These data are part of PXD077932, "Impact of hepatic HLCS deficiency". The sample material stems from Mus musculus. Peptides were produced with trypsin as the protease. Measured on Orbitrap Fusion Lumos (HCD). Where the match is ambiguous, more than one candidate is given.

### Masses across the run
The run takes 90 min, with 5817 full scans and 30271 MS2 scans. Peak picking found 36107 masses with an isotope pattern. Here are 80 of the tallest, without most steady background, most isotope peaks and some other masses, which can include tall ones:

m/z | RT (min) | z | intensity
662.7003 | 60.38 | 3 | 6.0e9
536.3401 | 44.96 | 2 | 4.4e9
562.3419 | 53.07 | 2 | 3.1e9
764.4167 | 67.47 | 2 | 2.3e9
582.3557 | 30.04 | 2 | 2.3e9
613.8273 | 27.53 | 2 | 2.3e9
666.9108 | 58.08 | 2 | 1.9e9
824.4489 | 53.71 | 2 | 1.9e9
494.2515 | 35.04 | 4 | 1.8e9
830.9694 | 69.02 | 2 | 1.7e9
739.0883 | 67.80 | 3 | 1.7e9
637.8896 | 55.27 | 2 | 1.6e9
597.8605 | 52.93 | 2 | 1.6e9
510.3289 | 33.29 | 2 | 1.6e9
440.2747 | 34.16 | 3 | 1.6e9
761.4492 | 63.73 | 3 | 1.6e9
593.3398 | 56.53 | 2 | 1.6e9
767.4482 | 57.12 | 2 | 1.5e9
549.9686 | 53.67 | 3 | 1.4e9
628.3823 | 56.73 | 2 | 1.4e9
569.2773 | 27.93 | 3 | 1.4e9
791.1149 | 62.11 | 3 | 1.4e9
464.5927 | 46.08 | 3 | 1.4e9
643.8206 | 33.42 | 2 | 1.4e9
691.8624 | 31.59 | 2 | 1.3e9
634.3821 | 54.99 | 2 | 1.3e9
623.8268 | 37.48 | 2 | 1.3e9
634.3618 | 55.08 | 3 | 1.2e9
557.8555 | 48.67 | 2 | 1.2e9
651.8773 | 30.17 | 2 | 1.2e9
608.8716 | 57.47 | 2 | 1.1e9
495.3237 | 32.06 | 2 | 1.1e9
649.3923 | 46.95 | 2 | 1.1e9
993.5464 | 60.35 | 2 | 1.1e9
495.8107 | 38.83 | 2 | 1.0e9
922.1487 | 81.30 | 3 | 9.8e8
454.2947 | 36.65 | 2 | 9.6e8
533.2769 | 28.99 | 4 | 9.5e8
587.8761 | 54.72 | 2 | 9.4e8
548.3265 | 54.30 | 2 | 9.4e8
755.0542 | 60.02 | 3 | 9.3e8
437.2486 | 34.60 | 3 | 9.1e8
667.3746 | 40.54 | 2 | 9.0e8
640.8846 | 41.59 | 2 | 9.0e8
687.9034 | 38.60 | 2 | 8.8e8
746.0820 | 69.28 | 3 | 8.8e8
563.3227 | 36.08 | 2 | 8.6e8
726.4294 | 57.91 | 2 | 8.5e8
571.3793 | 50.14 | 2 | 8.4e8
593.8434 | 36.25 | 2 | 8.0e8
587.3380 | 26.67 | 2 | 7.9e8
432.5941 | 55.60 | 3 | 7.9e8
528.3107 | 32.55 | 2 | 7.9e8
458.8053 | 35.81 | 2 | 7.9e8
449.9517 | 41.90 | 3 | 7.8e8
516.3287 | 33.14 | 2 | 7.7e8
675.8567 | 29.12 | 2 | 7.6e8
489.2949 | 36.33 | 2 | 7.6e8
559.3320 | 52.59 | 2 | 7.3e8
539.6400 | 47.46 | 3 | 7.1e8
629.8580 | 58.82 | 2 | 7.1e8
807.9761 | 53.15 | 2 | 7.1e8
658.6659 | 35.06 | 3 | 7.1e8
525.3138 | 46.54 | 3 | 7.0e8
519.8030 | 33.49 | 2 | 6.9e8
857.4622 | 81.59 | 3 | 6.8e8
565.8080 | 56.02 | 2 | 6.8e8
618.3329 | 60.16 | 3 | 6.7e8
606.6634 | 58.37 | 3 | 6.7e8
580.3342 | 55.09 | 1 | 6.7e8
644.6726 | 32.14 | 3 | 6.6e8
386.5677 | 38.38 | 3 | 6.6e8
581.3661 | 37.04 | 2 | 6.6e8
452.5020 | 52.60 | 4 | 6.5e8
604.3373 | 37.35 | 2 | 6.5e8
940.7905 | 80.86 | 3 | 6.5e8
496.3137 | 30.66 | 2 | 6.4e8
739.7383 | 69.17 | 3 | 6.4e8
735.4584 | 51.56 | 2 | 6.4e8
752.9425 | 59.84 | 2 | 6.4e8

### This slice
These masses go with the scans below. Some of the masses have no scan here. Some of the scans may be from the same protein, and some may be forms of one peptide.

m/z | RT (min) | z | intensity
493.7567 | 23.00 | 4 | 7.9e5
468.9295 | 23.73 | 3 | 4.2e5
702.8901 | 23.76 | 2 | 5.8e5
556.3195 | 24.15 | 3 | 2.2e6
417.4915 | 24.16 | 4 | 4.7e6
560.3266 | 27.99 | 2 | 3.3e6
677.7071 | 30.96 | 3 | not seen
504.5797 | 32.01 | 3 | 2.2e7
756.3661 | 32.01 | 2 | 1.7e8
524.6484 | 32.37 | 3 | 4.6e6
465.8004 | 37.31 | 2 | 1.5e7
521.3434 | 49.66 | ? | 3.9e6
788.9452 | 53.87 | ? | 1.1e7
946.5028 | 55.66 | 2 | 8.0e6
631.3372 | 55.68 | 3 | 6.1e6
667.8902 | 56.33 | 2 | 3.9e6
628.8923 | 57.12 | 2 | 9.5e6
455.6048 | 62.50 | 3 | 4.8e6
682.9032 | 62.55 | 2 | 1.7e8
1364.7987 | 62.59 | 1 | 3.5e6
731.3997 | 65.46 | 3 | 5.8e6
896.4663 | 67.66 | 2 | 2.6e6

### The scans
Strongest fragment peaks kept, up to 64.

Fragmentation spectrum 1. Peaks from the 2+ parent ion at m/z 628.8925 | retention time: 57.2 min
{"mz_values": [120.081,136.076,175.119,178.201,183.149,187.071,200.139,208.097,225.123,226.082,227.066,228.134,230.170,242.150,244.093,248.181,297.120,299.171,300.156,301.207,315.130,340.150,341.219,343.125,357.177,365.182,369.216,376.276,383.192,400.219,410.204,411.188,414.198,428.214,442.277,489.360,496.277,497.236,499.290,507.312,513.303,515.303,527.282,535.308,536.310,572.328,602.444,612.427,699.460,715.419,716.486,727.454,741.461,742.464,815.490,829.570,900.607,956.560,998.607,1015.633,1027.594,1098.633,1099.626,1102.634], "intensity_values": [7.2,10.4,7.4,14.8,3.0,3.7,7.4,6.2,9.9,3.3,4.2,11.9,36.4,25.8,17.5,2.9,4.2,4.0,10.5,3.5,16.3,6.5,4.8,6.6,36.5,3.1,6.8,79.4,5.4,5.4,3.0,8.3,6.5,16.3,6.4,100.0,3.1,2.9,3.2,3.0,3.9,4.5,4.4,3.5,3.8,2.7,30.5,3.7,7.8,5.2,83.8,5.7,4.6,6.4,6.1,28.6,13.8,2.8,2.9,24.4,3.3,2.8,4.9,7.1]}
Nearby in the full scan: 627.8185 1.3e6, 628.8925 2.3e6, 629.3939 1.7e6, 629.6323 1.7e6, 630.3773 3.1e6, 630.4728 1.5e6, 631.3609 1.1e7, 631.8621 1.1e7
Annotation:
mz,ion
187.071,DA internal
200.139,IN-28 internal
225.123,b2-17
228.134,IN internal
230.170,intact tag
242.150,b2
244.093,QD internal
299.171,AIN internal
300.156,DAI internal
315.130,QDA internal
340.150,b3-17
341.219,INI internal
357.177,b3
376.276,y1
400.219,a4
410.204,b4-18
411.188,b4-17
414.198,DAIN internal
428.214,b4
489.360,y2
602.444,y3
699.460,y4-17
716.486,y4
829.570,y5
900.607,y6
998.607,y7-17
1015.633,y7
Ranking:
1. LQDAINILK[TMT6plex] [near certain, 99%]
From: Leucine-rich PPR motif-containing protein, mitochondrial (Lrpprc, Q6PB66)

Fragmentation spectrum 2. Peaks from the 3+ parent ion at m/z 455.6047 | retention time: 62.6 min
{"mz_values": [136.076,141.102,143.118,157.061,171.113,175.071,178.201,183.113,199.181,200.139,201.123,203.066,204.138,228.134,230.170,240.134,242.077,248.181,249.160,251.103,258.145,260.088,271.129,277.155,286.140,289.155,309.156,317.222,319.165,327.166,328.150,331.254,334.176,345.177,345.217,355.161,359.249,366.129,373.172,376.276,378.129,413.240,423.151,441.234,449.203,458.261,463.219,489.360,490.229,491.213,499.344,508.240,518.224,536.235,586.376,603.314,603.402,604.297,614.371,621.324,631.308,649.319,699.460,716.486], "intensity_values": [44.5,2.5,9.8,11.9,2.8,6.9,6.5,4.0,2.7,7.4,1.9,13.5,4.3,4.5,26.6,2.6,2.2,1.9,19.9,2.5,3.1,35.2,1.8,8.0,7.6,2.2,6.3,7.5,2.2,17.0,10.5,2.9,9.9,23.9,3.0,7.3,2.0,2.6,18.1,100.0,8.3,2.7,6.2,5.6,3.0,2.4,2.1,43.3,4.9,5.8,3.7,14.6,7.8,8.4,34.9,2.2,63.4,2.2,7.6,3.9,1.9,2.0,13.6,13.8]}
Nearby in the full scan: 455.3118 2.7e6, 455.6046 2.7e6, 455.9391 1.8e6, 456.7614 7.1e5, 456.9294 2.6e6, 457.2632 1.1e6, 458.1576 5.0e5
Annotation:
mz,ion
136.076,imm(Y)
143.118,GI-28 internal
171.113,GI internal
175.071,a2
200.139,IN-28 internal
203.066,b2
228.134,IN internal
230.170,intact tag
242.077,b3-18
249.160,IY-28 internal
260.088,b3
277.155,IY internal
286.140,DGI internal
334.176,GIY internal
345.177,a4
355.161,b4-18
359.249,y1-17
373.172,b4
376.276,y1
449.203,DGIY internal
489.360,y2
508.240,a5
518.224,b5-18
536.235,b5
586.376,y3-17
603.402,y3
621.324,a6
631.308,b6-18
649.319,b6
699.460,y4-17
716.486,y4
Ranking:
1. SDGIYIINLK[TMT6plex] [near certain, 99%]
From: Small ribosomal subunit protein uS2 (Rpsa, P14206)

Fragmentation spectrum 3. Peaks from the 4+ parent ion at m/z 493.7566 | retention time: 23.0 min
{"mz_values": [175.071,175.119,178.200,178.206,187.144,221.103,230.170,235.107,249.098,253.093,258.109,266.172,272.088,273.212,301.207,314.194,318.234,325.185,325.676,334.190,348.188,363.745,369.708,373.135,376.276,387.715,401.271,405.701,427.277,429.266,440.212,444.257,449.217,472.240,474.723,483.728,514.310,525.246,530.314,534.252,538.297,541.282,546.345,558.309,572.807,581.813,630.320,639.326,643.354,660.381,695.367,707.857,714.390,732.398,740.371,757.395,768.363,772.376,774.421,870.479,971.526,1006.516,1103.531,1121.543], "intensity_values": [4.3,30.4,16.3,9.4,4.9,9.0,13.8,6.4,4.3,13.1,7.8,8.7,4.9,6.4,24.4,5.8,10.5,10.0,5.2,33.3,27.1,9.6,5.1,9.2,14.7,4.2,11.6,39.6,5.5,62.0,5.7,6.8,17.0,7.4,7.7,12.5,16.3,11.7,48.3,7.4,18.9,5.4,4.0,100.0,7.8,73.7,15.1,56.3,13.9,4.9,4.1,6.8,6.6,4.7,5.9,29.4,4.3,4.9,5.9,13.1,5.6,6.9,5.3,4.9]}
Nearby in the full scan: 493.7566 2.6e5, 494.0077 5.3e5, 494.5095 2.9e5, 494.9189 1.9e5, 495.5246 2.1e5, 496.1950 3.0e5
Annotation:
mz,ion
175.071,SS internal
175.119,y1
230.170,intact tag
253.093,HD internal
258.109,QE internal
266.172,y4(2+)
273.212,a1
301.207,b1
314.194,y2-17
348.188,b4(2+)
387.715,y6(2+)
401.271,a2
405.701,b5(2+)
427.277,y3-17
429.266,b2
440.212,b6-18(2+)
444.257,y7(2+)
449.217,b6(2+)
472.240,y12(3+)
483.728,b7-18(2+)
514.310,y4-17
530.314,a3
534.252,b8-18(2+)
538.297,y9(2+)
541.282,b3-17
558.309,b3
572.807,y10-18(2+)
581.813,y10(2+)
630.320,y11-18(2+)
639.326,y11(2+)
643.354,y5-17
660.381,y5
695.367,b4
707.857,y12(2+)
757.395,y6-17
772.376,y13(2+)
774.421,y6
870.479,y7-17
971.526,y8-17
Ranking:
1. [TMT6plex]-AQEHDSSTLNESIRR [near certain, 99%]
From: Protein YIPF6 (Yipf6, Q8BR70)

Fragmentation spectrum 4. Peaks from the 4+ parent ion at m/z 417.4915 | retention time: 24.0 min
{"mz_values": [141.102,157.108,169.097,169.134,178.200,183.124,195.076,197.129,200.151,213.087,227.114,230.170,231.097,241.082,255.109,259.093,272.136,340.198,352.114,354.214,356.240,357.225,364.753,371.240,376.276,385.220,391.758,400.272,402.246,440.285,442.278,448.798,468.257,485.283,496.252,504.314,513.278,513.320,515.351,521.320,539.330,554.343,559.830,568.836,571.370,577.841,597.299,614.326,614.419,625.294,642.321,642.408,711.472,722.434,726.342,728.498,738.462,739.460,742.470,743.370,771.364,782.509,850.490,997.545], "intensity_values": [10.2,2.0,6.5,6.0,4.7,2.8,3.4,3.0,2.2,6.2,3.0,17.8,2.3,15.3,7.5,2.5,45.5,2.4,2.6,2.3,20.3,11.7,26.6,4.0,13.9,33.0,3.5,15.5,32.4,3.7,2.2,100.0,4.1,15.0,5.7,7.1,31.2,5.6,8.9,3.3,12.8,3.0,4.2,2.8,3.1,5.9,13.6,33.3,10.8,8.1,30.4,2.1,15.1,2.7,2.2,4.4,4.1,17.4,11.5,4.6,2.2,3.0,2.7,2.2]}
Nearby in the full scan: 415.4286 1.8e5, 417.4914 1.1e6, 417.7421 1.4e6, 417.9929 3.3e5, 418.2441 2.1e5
Annotation:
mz,ion
141.102,PA-28 internal
169.097,PA internal
169.134,PV-28 internal
197.129,PV internal
230.170,intact tag
231.097,EE-28 internal
241.082,EE-18 internal
255.109,b2-17
259.093,EE internal
272.136,b2
356.240,y4-17(2+)
357.225,a3
364.753,y4(2+)
376.276,y1
385.220,b3
391.758,y5-17(2+)
400.272,y5(2+)
440.285,y6-17(2+)
448.798,y6(2+)
485.283,a4
496.252,b4-17
504.314,y7-18(2+)
513.278,b4
513.320,y7(2+)
515.351,y2-17
521.320,PAPVR internal
568.836,y8-18(2+)
577.841,y8(2+)
614.326,a5
614.419,y3-17
625.294,b5-17
642.321,b5
711.472,y4-17
728.498,y4
743.370,a6
771.364,b6
782.509,y5-17
Ranking:
1. RDLQEEPAPVRK[TMT6plex] [near certain, 99%]
From: Leucine-rich PPR motif-containing protein, mitochondrial (Lrpprc, Q6PB66)

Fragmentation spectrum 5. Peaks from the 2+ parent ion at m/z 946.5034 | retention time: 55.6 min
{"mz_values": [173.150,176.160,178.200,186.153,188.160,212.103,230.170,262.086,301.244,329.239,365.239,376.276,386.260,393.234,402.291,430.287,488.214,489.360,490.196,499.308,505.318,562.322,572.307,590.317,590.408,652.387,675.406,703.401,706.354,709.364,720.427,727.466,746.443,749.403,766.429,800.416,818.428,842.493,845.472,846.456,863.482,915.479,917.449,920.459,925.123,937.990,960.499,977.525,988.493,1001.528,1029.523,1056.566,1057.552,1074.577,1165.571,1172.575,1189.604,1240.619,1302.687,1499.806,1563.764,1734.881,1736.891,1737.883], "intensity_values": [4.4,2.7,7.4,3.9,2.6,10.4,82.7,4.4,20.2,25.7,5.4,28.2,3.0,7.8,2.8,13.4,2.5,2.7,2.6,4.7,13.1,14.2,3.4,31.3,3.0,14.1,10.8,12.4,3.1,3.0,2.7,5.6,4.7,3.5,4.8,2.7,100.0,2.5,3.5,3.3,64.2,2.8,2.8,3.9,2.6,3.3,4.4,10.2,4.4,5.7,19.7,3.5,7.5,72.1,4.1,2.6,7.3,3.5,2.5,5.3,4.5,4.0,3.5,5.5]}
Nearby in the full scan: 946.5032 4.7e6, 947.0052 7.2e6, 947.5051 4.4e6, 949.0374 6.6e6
Annotation:
mz,ion
212.103,PN internal
230.170,intact tag
262.086,TC[Carbamidomethyl] internal
301.244,a1
329.239,b1
376.276,y1
402.291,a2
430.287,b2
488.214,PNFE internal
490.196,TC[Carbamidomethyl]ID internal
505.318,y2
562.322,a3
572.307,b3-18
590.317,b3
652.387,y3
675.406,a4
703.401,b4
749.403,y4-17
766.429,y4
800.416,b5-18
818.428,b5
845.472,y5-18
846.456,y5-17
863.482,y5
915.479,b6
937.990,prec-17(2+)
960.499,y6-17
977.525,y6
1001.528,a7
1029.523,b7
1056.566,y7-18
1057.552,y7-17
1074.577,y7
1172.575,y8-17
1189.604,y8
1240.619,b9
1302.687,y9
1563.764,y11
Ranking:
1. [TMT6plex]-VTC[Carbamidomethyl]IDPNPNFEK[TMT6plex] [near certain, 99%]
From: UbiE1 (Tmt1a, Q1XG79)

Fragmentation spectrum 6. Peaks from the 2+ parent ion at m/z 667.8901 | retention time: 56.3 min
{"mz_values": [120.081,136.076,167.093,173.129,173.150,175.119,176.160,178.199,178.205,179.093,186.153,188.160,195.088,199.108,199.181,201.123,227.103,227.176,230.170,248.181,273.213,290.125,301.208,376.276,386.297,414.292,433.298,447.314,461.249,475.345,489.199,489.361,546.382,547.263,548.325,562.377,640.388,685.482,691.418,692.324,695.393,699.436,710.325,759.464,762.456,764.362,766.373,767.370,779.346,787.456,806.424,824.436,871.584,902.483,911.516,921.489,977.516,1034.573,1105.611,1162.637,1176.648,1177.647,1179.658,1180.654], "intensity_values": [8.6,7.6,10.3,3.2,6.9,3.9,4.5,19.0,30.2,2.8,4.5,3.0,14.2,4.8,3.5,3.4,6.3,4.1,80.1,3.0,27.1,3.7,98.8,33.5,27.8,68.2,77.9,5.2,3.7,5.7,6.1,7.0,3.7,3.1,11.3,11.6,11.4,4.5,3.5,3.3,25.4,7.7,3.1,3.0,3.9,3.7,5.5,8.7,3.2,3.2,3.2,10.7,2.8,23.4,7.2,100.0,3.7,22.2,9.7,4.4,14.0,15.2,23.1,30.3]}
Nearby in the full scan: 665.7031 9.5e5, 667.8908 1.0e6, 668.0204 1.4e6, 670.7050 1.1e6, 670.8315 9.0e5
Annotation:
mz,ion
120.081,imm(F)
199.108,PE-28 internal
227.103,PE internal
230.170,intact tag
273.213,a1
301.208,b1
376.276,y1
386.297,a2
414.292,b2
433.298,y2
461.249,y6(2+)
489.199,PEFD internal
548.325,y3
640.388,b4
695.393,y4
759.464,a5
787.456,b5
806.424,y5-18
824.436,y5
902.483,b6
921.489,y6
1034.573,y7
Ranking:
1. [TMT6plex]-ALPEFDGK[TMT6plex] [near certain, 99%]
From: Endoplasmin (Hsp90b1, P08113)

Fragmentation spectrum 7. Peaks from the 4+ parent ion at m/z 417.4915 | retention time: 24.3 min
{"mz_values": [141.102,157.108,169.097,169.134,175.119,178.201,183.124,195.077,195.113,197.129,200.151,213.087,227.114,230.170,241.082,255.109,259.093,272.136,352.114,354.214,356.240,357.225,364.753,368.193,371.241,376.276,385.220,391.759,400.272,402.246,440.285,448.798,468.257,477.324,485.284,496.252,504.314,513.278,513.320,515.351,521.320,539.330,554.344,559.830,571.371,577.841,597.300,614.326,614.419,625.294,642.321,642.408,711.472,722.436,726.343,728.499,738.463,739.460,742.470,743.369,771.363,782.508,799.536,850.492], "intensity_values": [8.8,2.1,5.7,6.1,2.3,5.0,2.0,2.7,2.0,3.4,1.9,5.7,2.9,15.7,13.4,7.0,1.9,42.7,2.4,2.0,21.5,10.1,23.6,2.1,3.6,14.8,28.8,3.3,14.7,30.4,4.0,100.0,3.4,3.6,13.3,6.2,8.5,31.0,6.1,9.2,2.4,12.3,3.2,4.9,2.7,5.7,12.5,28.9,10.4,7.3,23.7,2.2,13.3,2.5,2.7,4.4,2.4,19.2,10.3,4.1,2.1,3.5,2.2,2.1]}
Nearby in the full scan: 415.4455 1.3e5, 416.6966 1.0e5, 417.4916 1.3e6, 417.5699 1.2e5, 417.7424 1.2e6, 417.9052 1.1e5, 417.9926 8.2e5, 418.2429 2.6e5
Same precursor as scan 4 and at about the same time. Recurring here: that scan's b6, y1, y4, y4(2+), y5(2+), y6(2+), y7(2+) and y8(2+).
Annotation:
mz,ion
141.102,PA-28 internal
169.097,PA internal
169.134,PV-28 internal
197.129,PV internal
230.170,intact tag
241.082,EE-18 internal
255.109,b2-17
259.093,EE internal
272.136,b2
356.240,y4-17(2+)
357.225,a3
364.753,y4(2+)
368.193,b3-17
376.276,y1
385.220,b3
391.759,y5-17(2+)
400.272,y5(2+)
440.285,y6-17(2+)
448.798,y6(2+)
485.284,a4
496.252,b4-17
504.314,y7-18(2+)
513.278,b4
513.320,y7(2+)
515.351,y2-17
521.320,PAPVR internal
577.841,y8(2+)
614.326,a5
614.419,y3-17
625.294,b5-17
642.321,b5
711.472,y4-17
728.499,y4
743.369,a6
771.363,b6
782.508,y5-17
799.536,y5
Ranking:
1. RDLQEEPAPVRK[TMT6plex] [near certain, 99%]
From: Leucine-rich PPR motif-containing protein, mitochondrial (Lrpprc, Q6PB66)

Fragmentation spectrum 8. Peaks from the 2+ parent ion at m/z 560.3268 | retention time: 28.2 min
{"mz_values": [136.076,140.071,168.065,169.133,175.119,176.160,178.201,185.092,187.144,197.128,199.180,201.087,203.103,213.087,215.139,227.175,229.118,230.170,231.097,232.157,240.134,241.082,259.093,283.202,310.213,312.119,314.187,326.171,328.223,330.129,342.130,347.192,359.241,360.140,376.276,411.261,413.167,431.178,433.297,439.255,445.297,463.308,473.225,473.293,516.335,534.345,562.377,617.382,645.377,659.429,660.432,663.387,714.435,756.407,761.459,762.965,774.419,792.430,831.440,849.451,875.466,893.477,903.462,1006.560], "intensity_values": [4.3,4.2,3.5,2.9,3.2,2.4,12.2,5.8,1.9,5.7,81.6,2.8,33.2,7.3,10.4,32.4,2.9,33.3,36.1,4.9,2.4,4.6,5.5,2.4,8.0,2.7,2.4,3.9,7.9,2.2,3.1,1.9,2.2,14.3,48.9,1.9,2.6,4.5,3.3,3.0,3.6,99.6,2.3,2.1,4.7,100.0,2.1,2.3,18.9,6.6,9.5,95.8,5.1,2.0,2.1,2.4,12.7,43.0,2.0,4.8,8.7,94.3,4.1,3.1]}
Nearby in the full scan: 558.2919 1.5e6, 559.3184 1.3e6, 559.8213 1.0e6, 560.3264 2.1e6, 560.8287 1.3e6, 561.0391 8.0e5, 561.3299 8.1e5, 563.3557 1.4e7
Annotation:
mz,ion
187.144,IT-28 internal
197.128,IT-18 internal
199.180,a2
201.087,EA internal
203.103,TE-28 internal
213.087,TE-18 internal
215.139,IT internal
227.175,b2
230.170,intact tag
231.097,TE internal
241.082,EE-18 internal
259.093,EE internal
310.213,b3-18
312.119,EEA-18 internal
328.223,b3
330.129,EEA internal
342.130,TEE-18 internal
360.140,TEE internal
376.276,y1
431.178,TEEA internal
439.255,b4-18
445.297,y2-18
463.308,y2
473.225,ITEE internal
516.335,y3-18
534.345,y3
645.377,y4-18
663.387,y4
774.419,y5-18
792.430,y5
875.466,y6-18
893.477,y6
1006.560,y7
Ranking:
1. LITEEASK[TMT6plex] [near certain, 99%]
From: Isocitrate dehydrogenase [NAD] subunit alpha, mitochondrial (Idh3a, Q9D6R2)

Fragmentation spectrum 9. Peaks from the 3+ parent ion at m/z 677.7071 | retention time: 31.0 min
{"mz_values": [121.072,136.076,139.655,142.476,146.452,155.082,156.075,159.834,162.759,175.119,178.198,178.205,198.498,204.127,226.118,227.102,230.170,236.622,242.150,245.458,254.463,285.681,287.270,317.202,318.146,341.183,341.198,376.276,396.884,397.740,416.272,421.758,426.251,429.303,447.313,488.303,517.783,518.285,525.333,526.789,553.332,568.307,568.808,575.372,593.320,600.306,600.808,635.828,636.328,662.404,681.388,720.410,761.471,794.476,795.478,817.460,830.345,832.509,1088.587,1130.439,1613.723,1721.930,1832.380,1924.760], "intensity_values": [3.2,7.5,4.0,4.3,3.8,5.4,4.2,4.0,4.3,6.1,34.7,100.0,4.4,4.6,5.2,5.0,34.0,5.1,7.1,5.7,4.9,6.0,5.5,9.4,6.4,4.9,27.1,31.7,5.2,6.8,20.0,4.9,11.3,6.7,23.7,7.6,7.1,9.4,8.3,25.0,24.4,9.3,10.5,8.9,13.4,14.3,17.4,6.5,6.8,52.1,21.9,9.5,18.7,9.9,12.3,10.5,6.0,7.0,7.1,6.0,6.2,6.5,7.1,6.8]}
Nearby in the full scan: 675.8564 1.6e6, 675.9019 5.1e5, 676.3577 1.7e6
Annotation:
mz,ion
230.170,intact tag
242.150,QL internal
317.202,b1
318.146,M[Oxidation]AV internal
341.198,b4(2+)
376.276,y1
397.740,b5(2+)
416.272,b2
426.251,b6(2+)
429.303,y2-18
447.313,y2
517.783,b8-18(2+)
525.333,a3
526.789,b8(2+)
553.332,b3
575.372,y3
600.306,b9(2+)
600.808,b9(2+) iso1
635.828,b10(2+)
636.328,b10(2+) iso1
662.404,y4
681.388,b4
761.471,y5
794.476,b5
832.509,y6
Ranking:
1. [TMT6plex]-SVHQLGSNM[Oxidation]AVSQAK[TMT6plex] [near certain, 99%]
From: Zinc finger ZZ-type and EF-hand domain-containing protein 1 (Zzef1, Q5SSH7)

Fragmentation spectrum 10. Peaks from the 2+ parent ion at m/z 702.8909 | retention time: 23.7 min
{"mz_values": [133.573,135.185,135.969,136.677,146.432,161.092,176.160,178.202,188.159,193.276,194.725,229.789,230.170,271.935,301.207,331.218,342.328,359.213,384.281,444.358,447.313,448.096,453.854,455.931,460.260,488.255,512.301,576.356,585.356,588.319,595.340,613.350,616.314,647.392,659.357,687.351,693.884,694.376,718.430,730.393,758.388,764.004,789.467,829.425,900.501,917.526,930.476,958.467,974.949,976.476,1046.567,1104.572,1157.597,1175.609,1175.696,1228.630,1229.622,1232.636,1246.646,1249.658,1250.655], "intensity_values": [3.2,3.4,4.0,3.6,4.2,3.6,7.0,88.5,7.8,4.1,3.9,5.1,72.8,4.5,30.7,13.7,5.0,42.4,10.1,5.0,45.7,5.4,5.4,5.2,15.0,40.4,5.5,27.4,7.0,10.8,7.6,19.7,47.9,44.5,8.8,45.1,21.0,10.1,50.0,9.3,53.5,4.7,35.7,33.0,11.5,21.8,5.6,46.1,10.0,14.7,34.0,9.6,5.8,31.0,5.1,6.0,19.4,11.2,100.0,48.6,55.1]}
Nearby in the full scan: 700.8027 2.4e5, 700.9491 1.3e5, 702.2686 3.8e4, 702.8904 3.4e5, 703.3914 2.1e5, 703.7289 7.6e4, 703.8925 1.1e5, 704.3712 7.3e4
Annotation:
mz,ion
230.170,intact tag
331.218,a1
359.213,b1
447.313,y2
460.260,a2
488.255,b2
576.356,y3
588.319,a3
616.314,b3
647.392,y4
659.357,a4
687.351,b4
693.884,prec-18(2+)
694.376,prec-17(2+)
718.430,y5
730.393,a5
758.388,b5
789.467,y6
829.425,b6
900.501,y7-17
917.526,y7
930.476,a7
958.467,b7
1046.567,y8
Ranking:
1. [TMT6plex]-EEQAAAEK[TMT6plex]A [near certain, 99%]
From: Small ribosomal subunit protein uS2 (Rpsa, P14206)

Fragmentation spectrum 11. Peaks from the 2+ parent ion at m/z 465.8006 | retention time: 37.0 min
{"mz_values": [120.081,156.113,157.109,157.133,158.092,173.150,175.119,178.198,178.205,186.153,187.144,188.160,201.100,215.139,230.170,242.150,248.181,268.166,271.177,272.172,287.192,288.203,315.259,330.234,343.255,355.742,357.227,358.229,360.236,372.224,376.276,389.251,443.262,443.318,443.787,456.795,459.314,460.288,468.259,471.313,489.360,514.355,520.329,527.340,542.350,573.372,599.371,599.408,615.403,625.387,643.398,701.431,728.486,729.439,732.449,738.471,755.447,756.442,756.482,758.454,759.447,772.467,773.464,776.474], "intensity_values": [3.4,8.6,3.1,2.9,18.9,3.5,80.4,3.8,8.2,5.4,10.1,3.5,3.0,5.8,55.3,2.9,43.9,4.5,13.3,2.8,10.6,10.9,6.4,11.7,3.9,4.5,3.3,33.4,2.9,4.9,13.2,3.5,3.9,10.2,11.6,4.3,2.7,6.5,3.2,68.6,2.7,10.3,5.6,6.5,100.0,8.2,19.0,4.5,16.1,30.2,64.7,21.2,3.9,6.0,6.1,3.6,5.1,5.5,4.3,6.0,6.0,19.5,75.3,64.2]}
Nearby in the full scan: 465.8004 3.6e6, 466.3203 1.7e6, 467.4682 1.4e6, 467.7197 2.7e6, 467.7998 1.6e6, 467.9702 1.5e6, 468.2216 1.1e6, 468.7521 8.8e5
Annotation:
mz,ion
157.109,y1-18
158.092,y1-17
175.119,y1
187.144,TL-28 internal
215.139,TL internal
230.170,intact tag
271.177,y2-17
287.192,b1
288.203,y2
330.234,a2
358.229,b2
372.224,y3-17
389.251,y3
443.262,y4-17
443.318,a3
456.795,prec-18(2+)
460.288,y4
471.313,b3
514.355,a4
542.350,b4
573.372,y5
615.403,a5
625.387,b5-18
643.398,b5
728.486,a6
738.471,b6-18
756.482,b6
Ranking:
1. [TMT6plex]-GALATLR [near certain, 99%]
From: Leucine-rich PPR motif-containing protein, mitochondrial (Lrpprc, Q6PB66)

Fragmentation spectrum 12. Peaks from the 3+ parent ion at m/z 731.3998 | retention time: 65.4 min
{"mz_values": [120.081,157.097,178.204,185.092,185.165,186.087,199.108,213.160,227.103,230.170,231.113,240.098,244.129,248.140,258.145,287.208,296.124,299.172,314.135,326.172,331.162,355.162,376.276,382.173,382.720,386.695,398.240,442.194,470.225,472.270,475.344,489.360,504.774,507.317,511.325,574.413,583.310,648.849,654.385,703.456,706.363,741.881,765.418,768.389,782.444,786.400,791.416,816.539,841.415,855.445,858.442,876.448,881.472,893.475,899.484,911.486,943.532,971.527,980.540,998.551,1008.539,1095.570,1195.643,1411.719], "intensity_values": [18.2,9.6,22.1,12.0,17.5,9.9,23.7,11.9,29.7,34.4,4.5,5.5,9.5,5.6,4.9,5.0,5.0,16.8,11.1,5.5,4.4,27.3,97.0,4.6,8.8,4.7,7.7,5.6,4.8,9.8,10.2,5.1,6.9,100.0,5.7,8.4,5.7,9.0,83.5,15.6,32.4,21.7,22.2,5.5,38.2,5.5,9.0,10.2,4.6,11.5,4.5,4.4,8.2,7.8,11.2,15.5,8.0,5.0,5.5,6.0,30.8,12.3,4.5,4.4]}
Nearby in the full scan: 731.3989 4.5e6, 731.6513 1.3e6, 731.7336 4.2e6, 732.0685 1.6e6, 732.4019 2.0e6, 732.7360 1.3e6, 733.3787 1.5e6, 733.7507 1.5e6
Annotation:
mz,ion
120.081,imm(F)
157.097,GV internal
185.092,SP internal
185.165,a2
186.087,GQ internal
199.108,PE-28 internal
213.160,b2
227.103,PE internal
230.170,intact tag
258.145,TGV internal
296.124,SPE-18 internal
299.172,LGQ internal
314.135,SPE internal
355.162,PEQ internal
376.276,y1
398.240,b4
442.194,SPEQ internal
504.774,y6(2+)
507.317,y2
511.325,b5
654.385,y3
765.418,y4-17
782.444,y4
881.472,b9-18
893.475,y5-18
899.484,b9
911.486,y5
980.540,b10-18
998.551,b10
1008.539,y6
1095.570,y7
Ranking:
1. VLGQLTETGVVSPEQFMK[TMT6plex] [near certain, 99%]
From: Glucosamine 6-phosphate N-acetyltransferase (Gnpnat1, Q9JK38)

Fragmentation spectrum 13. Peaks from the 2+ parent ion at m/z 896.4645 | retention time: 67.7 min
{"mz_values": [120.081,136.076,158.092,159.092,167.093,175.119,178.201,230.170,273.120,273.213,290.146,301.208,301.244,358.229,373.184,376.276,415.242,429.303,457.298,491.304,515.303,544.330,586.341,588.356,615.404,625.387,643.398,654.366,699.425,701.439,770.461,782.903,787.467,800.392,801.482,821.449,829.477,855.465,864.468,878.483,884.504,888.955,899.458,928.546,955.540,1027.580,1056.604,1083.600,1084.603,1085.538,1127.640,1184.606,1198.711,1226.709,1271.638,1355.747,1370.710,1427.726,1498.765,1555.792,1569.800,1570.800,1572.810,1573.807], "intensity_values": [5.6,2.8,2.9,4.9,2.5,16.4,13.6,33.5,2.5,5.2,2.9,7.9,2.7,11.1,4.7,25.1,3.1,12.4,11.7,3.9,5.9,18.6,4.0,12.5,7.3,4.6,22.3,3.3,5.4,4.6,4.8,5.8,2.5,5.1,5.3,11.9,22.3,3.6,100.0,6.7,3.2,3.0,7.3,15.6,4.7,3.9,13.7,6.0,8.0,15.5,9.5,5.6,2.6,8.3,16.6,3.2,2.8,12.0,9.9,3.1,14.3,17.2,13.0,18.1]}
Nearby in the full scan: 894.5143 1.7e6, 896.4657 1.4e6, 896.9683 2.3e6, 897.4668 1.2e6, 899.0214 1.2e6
Annotation:
mz,ion
158.092,y1-17
159.092,imm(W)
175.119,y1
230.170,intact tag
273.120,y2-17
273.213,a1
290.146,y2
301.208,b1
358.229,b2
373.184,y3-64
429.303,a3
457.298,b3
544.330,b4
615.404,a5
625.387,b5-18
643.398,b5
800.392,y7-64
801.482,a6
829.477,b6
864.468,prec-64(2+)
899.458,y8-64
928.546,b7
1056.604,b8
1085.538,y9-64
1127.640,b9
1184.606,y10-64
1198.711,a10
1226.709,b10
1271.638,y11-64
1355.747,b11
1370.710,y12-64
1427.726,y13-64
Ranking:
1. [TMT6plex]-AGVSVWVQAVEM[Oxidation]DR [near certain, 99%]
From: START domain-containing protein 10 (Stard10, Q9JMD3)

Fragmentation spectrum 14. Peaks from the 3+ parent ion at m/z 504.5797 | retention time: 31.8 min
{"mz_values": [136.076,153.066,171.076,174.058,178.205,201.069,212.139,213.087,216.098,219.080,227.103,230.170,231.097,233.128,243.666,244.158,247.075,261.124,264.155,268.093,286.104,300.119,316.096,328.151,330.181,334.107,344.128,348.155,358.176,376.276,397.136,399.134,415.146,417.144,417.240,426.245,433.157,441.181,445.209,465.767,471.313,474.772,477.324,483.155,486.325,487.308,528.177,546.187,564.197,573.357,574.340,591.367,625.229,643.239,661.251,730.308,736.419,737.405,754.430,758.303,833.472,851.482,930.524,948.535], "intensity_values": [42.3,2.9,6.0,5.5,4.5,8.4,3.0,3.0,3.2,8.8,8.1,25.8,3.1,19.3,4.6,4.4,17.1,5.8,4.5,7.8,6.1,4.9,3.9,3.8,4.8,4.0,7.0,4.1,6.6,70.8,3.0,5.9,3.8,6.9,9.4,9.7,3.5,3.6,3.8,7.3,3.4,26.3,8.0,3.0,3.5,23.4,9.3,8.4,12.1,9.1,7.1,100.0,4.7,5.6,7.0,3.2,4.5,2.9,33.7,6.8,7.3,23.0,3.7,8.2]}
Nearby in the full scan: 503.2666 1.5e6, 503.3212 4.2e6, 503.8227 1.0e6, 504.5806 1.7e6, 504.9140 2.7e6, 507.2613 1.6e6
Annotation:
mz,ion
136.076,imm(Y)
213.087,TE-18 internal
216.098,SQ internal
219.080,a2
227.103,EP internal
230.170,intact tag
231.097,TE internal
233.128,PY-28 internal
244.158,y2-17(2+)
247.075,b2
261.124,PY internal
316.096,b3-18
328.151,TEP internal
334.107,b3
348.155,PYS internal
358.176,PPY internal
376.276,y1
417.144,b4-18
417.240,y5-18(2+)
426.245,y5(2+)
433.157,DSTE internal
445.209,PPYS internal
465.767,y6-18(2+)
474.772,y6(2+)
486.325,y2-18
487.308,y2-17
546.187,b5-18
564.197,b5
573.357,y3-18
574.340,y3-17
591.367,y3
643.239,b6-18
661.251,b6
730.308,a7
736.419,y4-18
737.405,y4-17
754.430,y4
758.303,b7
833.472,y5-18
851.482,y5
930.524,y6-18
948.535,y6
Ranking:
1. MDSTEPPYSQK[TMT6plex] [near certain, 99%]
From: Elongation factor 1-alpha 1 (Eef1a1, P10126)

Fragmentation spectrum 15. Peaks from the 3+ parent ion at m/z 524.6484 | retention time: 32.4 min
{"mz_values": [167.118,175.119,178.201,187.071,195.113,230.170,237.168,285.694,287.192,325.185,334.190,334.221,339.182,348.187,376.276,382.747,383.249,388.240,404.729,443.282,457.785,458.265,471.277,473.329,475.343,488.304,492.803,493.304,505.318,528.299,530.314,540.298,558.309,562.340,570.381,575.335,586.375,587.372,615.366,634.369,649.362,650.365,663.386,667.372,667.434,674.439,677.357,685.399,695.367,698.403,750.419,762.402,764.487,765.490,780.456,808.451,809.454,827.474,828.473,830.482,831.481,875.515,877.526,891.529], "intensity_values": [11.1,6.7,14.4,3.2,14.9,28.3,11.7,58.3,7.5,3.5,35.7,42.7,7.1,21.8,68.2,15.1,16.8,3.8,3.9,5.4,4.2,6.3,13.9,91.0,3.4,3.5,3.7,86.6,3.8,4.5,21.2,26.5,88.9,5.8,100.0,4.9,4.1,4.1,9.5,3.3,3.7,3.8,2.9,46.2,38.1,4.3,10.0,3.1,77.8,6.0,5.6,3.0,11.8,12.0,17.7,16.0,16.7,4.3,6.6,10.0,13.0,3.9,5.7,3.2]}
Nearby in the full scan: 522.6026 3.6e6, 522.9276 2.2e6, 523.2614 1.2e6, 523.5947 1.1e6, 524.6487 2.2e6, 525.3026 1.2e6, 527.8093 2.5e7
Annotation:
mz,ion
167.118,PP-28 internal
195.113,PP internal
230.170,intact tag
237.168,y2(2+)
285.694,y3(2+)
287.192,b1
334.221,y4(2+)
339.182,b5-18(2+)
348.187,b5(2+)
376.276,y1
382.747,y5(2+)
404.729,b6(2+)
443.282,a3
471.277,b3
473.329,y2
530.314,a4
540.298,b4-18
558.309,b4
570.381,y3
634.369,y10-18(2+)
667.372,a5
667.434,y4
677.357,b5-18
695.367,b5
764.487,y5
780.456,a6
808.451,b6
809.454,b6 iso1
Ranking:
1. [TMT6plex]-GPSSHLPPPPK[TMT6plex] [near certain, 99%]
From: Protein PRRC2C (Prrc2c, Q3TLH4)

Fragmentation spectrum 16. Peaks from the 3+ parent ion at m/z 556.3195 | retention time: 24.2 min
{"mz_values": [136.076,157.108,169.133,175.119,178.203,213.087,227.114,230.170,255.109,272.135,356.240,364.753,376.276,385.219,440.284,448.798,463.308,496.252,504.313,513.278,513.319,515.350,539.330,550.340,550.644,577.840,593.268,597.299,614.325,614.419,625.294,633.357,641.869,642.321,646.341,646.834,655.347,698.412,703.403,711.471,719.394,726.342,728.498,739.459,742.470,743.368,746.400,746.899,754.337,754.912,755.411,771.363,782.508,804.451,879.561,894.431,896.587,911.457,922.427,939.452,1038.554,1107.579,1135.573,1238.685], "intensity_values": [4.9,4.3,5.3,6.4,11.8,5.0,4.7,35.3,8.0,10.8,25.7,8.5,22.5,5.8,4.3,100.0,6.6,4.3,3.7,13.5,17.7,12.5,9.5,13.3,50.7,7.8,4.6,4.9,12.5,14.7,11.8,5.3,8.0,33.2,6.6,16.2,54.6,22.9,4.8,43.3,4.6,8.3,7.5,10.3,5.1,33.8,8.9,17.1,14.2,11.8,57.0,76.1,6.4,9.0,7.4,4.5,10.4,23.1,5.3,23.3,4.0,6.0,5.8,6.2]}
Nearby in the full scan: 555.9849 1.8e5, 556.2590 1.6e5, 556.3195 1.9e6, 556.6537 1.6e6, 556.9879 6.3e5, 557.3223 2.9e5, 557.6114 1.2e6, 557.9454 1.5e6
The same neutral mass as scan 4, in a different charge state and at about the same time. The peaks in common include that scan's b5, b6, y1, y4, y4(2+), y6(2+), y7(2+) and y8(2+).
Annotation:
mz,ion
230.170,intact tag
255.109,b2-17
272.135,b2
356.240,y4-17(2+)
364.753,y4(2+)
376.276,y1
385.219,b3
440.284,y6-17(2+)
448.798,y6(2+)
496.252,b4-17
504.313,y7-18(2+)
513.278,b4
513.319,y7(2+)
515.350,y2-17
550.644,prec-17(3+)
577.840,y8(2+)
614.325,a5
614.419,y3-17
625.294,b5-17
633.357,y9-17(2+)
641.869,y9(2+)
642.321,b5
646.341,b11(2+)
698.412,y10(2+)
711.471,y4-17
728.498,y4
743.368,a6
754.337,b6-17
771.363,b6
782.508,y5-17
879.561,y6-17
896.587,y6
911.457,a8
922.427,b8-17
939.452,b8
1107.579,a10
1135.573,b10
Ranking:
1. RDLQEEPAPVRK[TMT6plex] [near certain, 99%]
From: Leucine-rich PPR motif-containing protein, mitochondrial (Lrpprc, Q6PB66)

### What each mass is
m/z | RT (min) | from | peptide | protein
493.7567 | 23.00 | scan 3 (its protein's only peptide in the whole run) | [TMT6plex]-AQEHDSSTLNESIRR | Yipf6 (rests on one peptide)
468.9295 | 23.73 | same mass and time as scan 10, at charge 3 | [TMT6plex]-EEQAAAEK[TMT6plex]A | Rpsa
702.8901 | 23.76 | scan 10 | [TMT6plex]-EEQAAAEK[TMT6plex]A | Rpsa
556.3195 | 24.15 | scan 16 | RDLQEEPAPVRK[TMT6plex] | Lrpprc
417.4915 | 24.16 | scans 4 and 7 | RDLQEEPAPVRK[TMT6plex] | Lrpprc
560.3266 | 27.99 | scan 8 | LITEEASK[TMT6plex] | Idh3a
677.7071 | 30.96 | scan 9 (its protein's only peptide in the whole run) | [TMT6plex]-SVHQLGSNM[Oxidation]AVSQAK[TMT6plex] | Zzef1 (rests on one peptide)
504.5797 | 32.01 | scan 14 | MDSTEPPYSQK[TMT6plex] | Eef1a1
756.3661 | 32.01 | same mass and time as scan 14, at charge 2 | MDSTEPPYSQK[TMT6plex] | Eef1a1
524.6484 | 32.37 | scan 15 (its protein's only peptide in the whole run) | [TMT6plex]-GPSSHLPPPPK[TMT6plex] | Prrc2c (rests on one peptide)
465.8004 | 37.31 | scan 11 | [TMT6plex]-GALATLR | Lrpprc
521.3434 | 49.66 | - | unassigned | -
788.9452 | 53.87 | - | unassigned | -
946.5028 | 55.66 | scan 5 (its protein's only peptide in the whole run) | [TMT6plex]-VTC[Carbamidomethyl]IDPNPNFEK[TMT6plex] | Tmt1a (rests on one peptide)
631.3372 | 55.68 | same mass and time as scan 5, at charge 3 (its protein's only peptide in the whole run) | [TMT6plex]-VTC[Carbamidomethyl]IDPNPNFEK[TMT6plex] | Tmt1a (rests on one peptide)
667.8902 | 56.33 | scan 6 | [TMT6plex]-ALPEFDGK[TMT6plex] | Hsp90b1
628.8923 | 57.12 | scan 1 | LQDAINILK[TMT6plex] | Lrpprc
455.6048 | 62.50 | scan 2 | SDGIYIINLK[TMT6plex] | Rpsa
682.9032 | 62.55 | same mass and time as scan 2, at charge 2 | SDGIYIINLK[TMT6plex] | Rpsa
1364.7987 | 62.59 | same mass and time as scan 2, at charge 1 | SDGIYIINLK[TMT6plex] | Rpsa
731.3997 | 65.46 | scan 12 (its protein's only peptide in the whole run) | VLGQLTETGVVSPEQFMK[TMT6plex] | Gnpnat1 (rests on one peptide)
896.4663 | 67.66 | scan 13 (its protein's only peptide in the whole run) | [TMT6plex]-AGVSVWVQAVEM[Oxidation]DR | Stard10 (rests on one peptide)

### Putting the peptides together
- Scans 1, 4, 7, 11 and 16: 3 peptides of Leucine-rich PPR motif-containing protein, mitochondrial (Lrpprc, Q6PB66). These scans cover residues 66-77, 763-771 and 1121-1127 of its 1392 residues.
- Scans 2 and 10: 2 peptides of Small ribosomal subunit protein uS2 (Rpsa, P14206). These scans cover residues 43-52 and 213-221 of its 295 residues.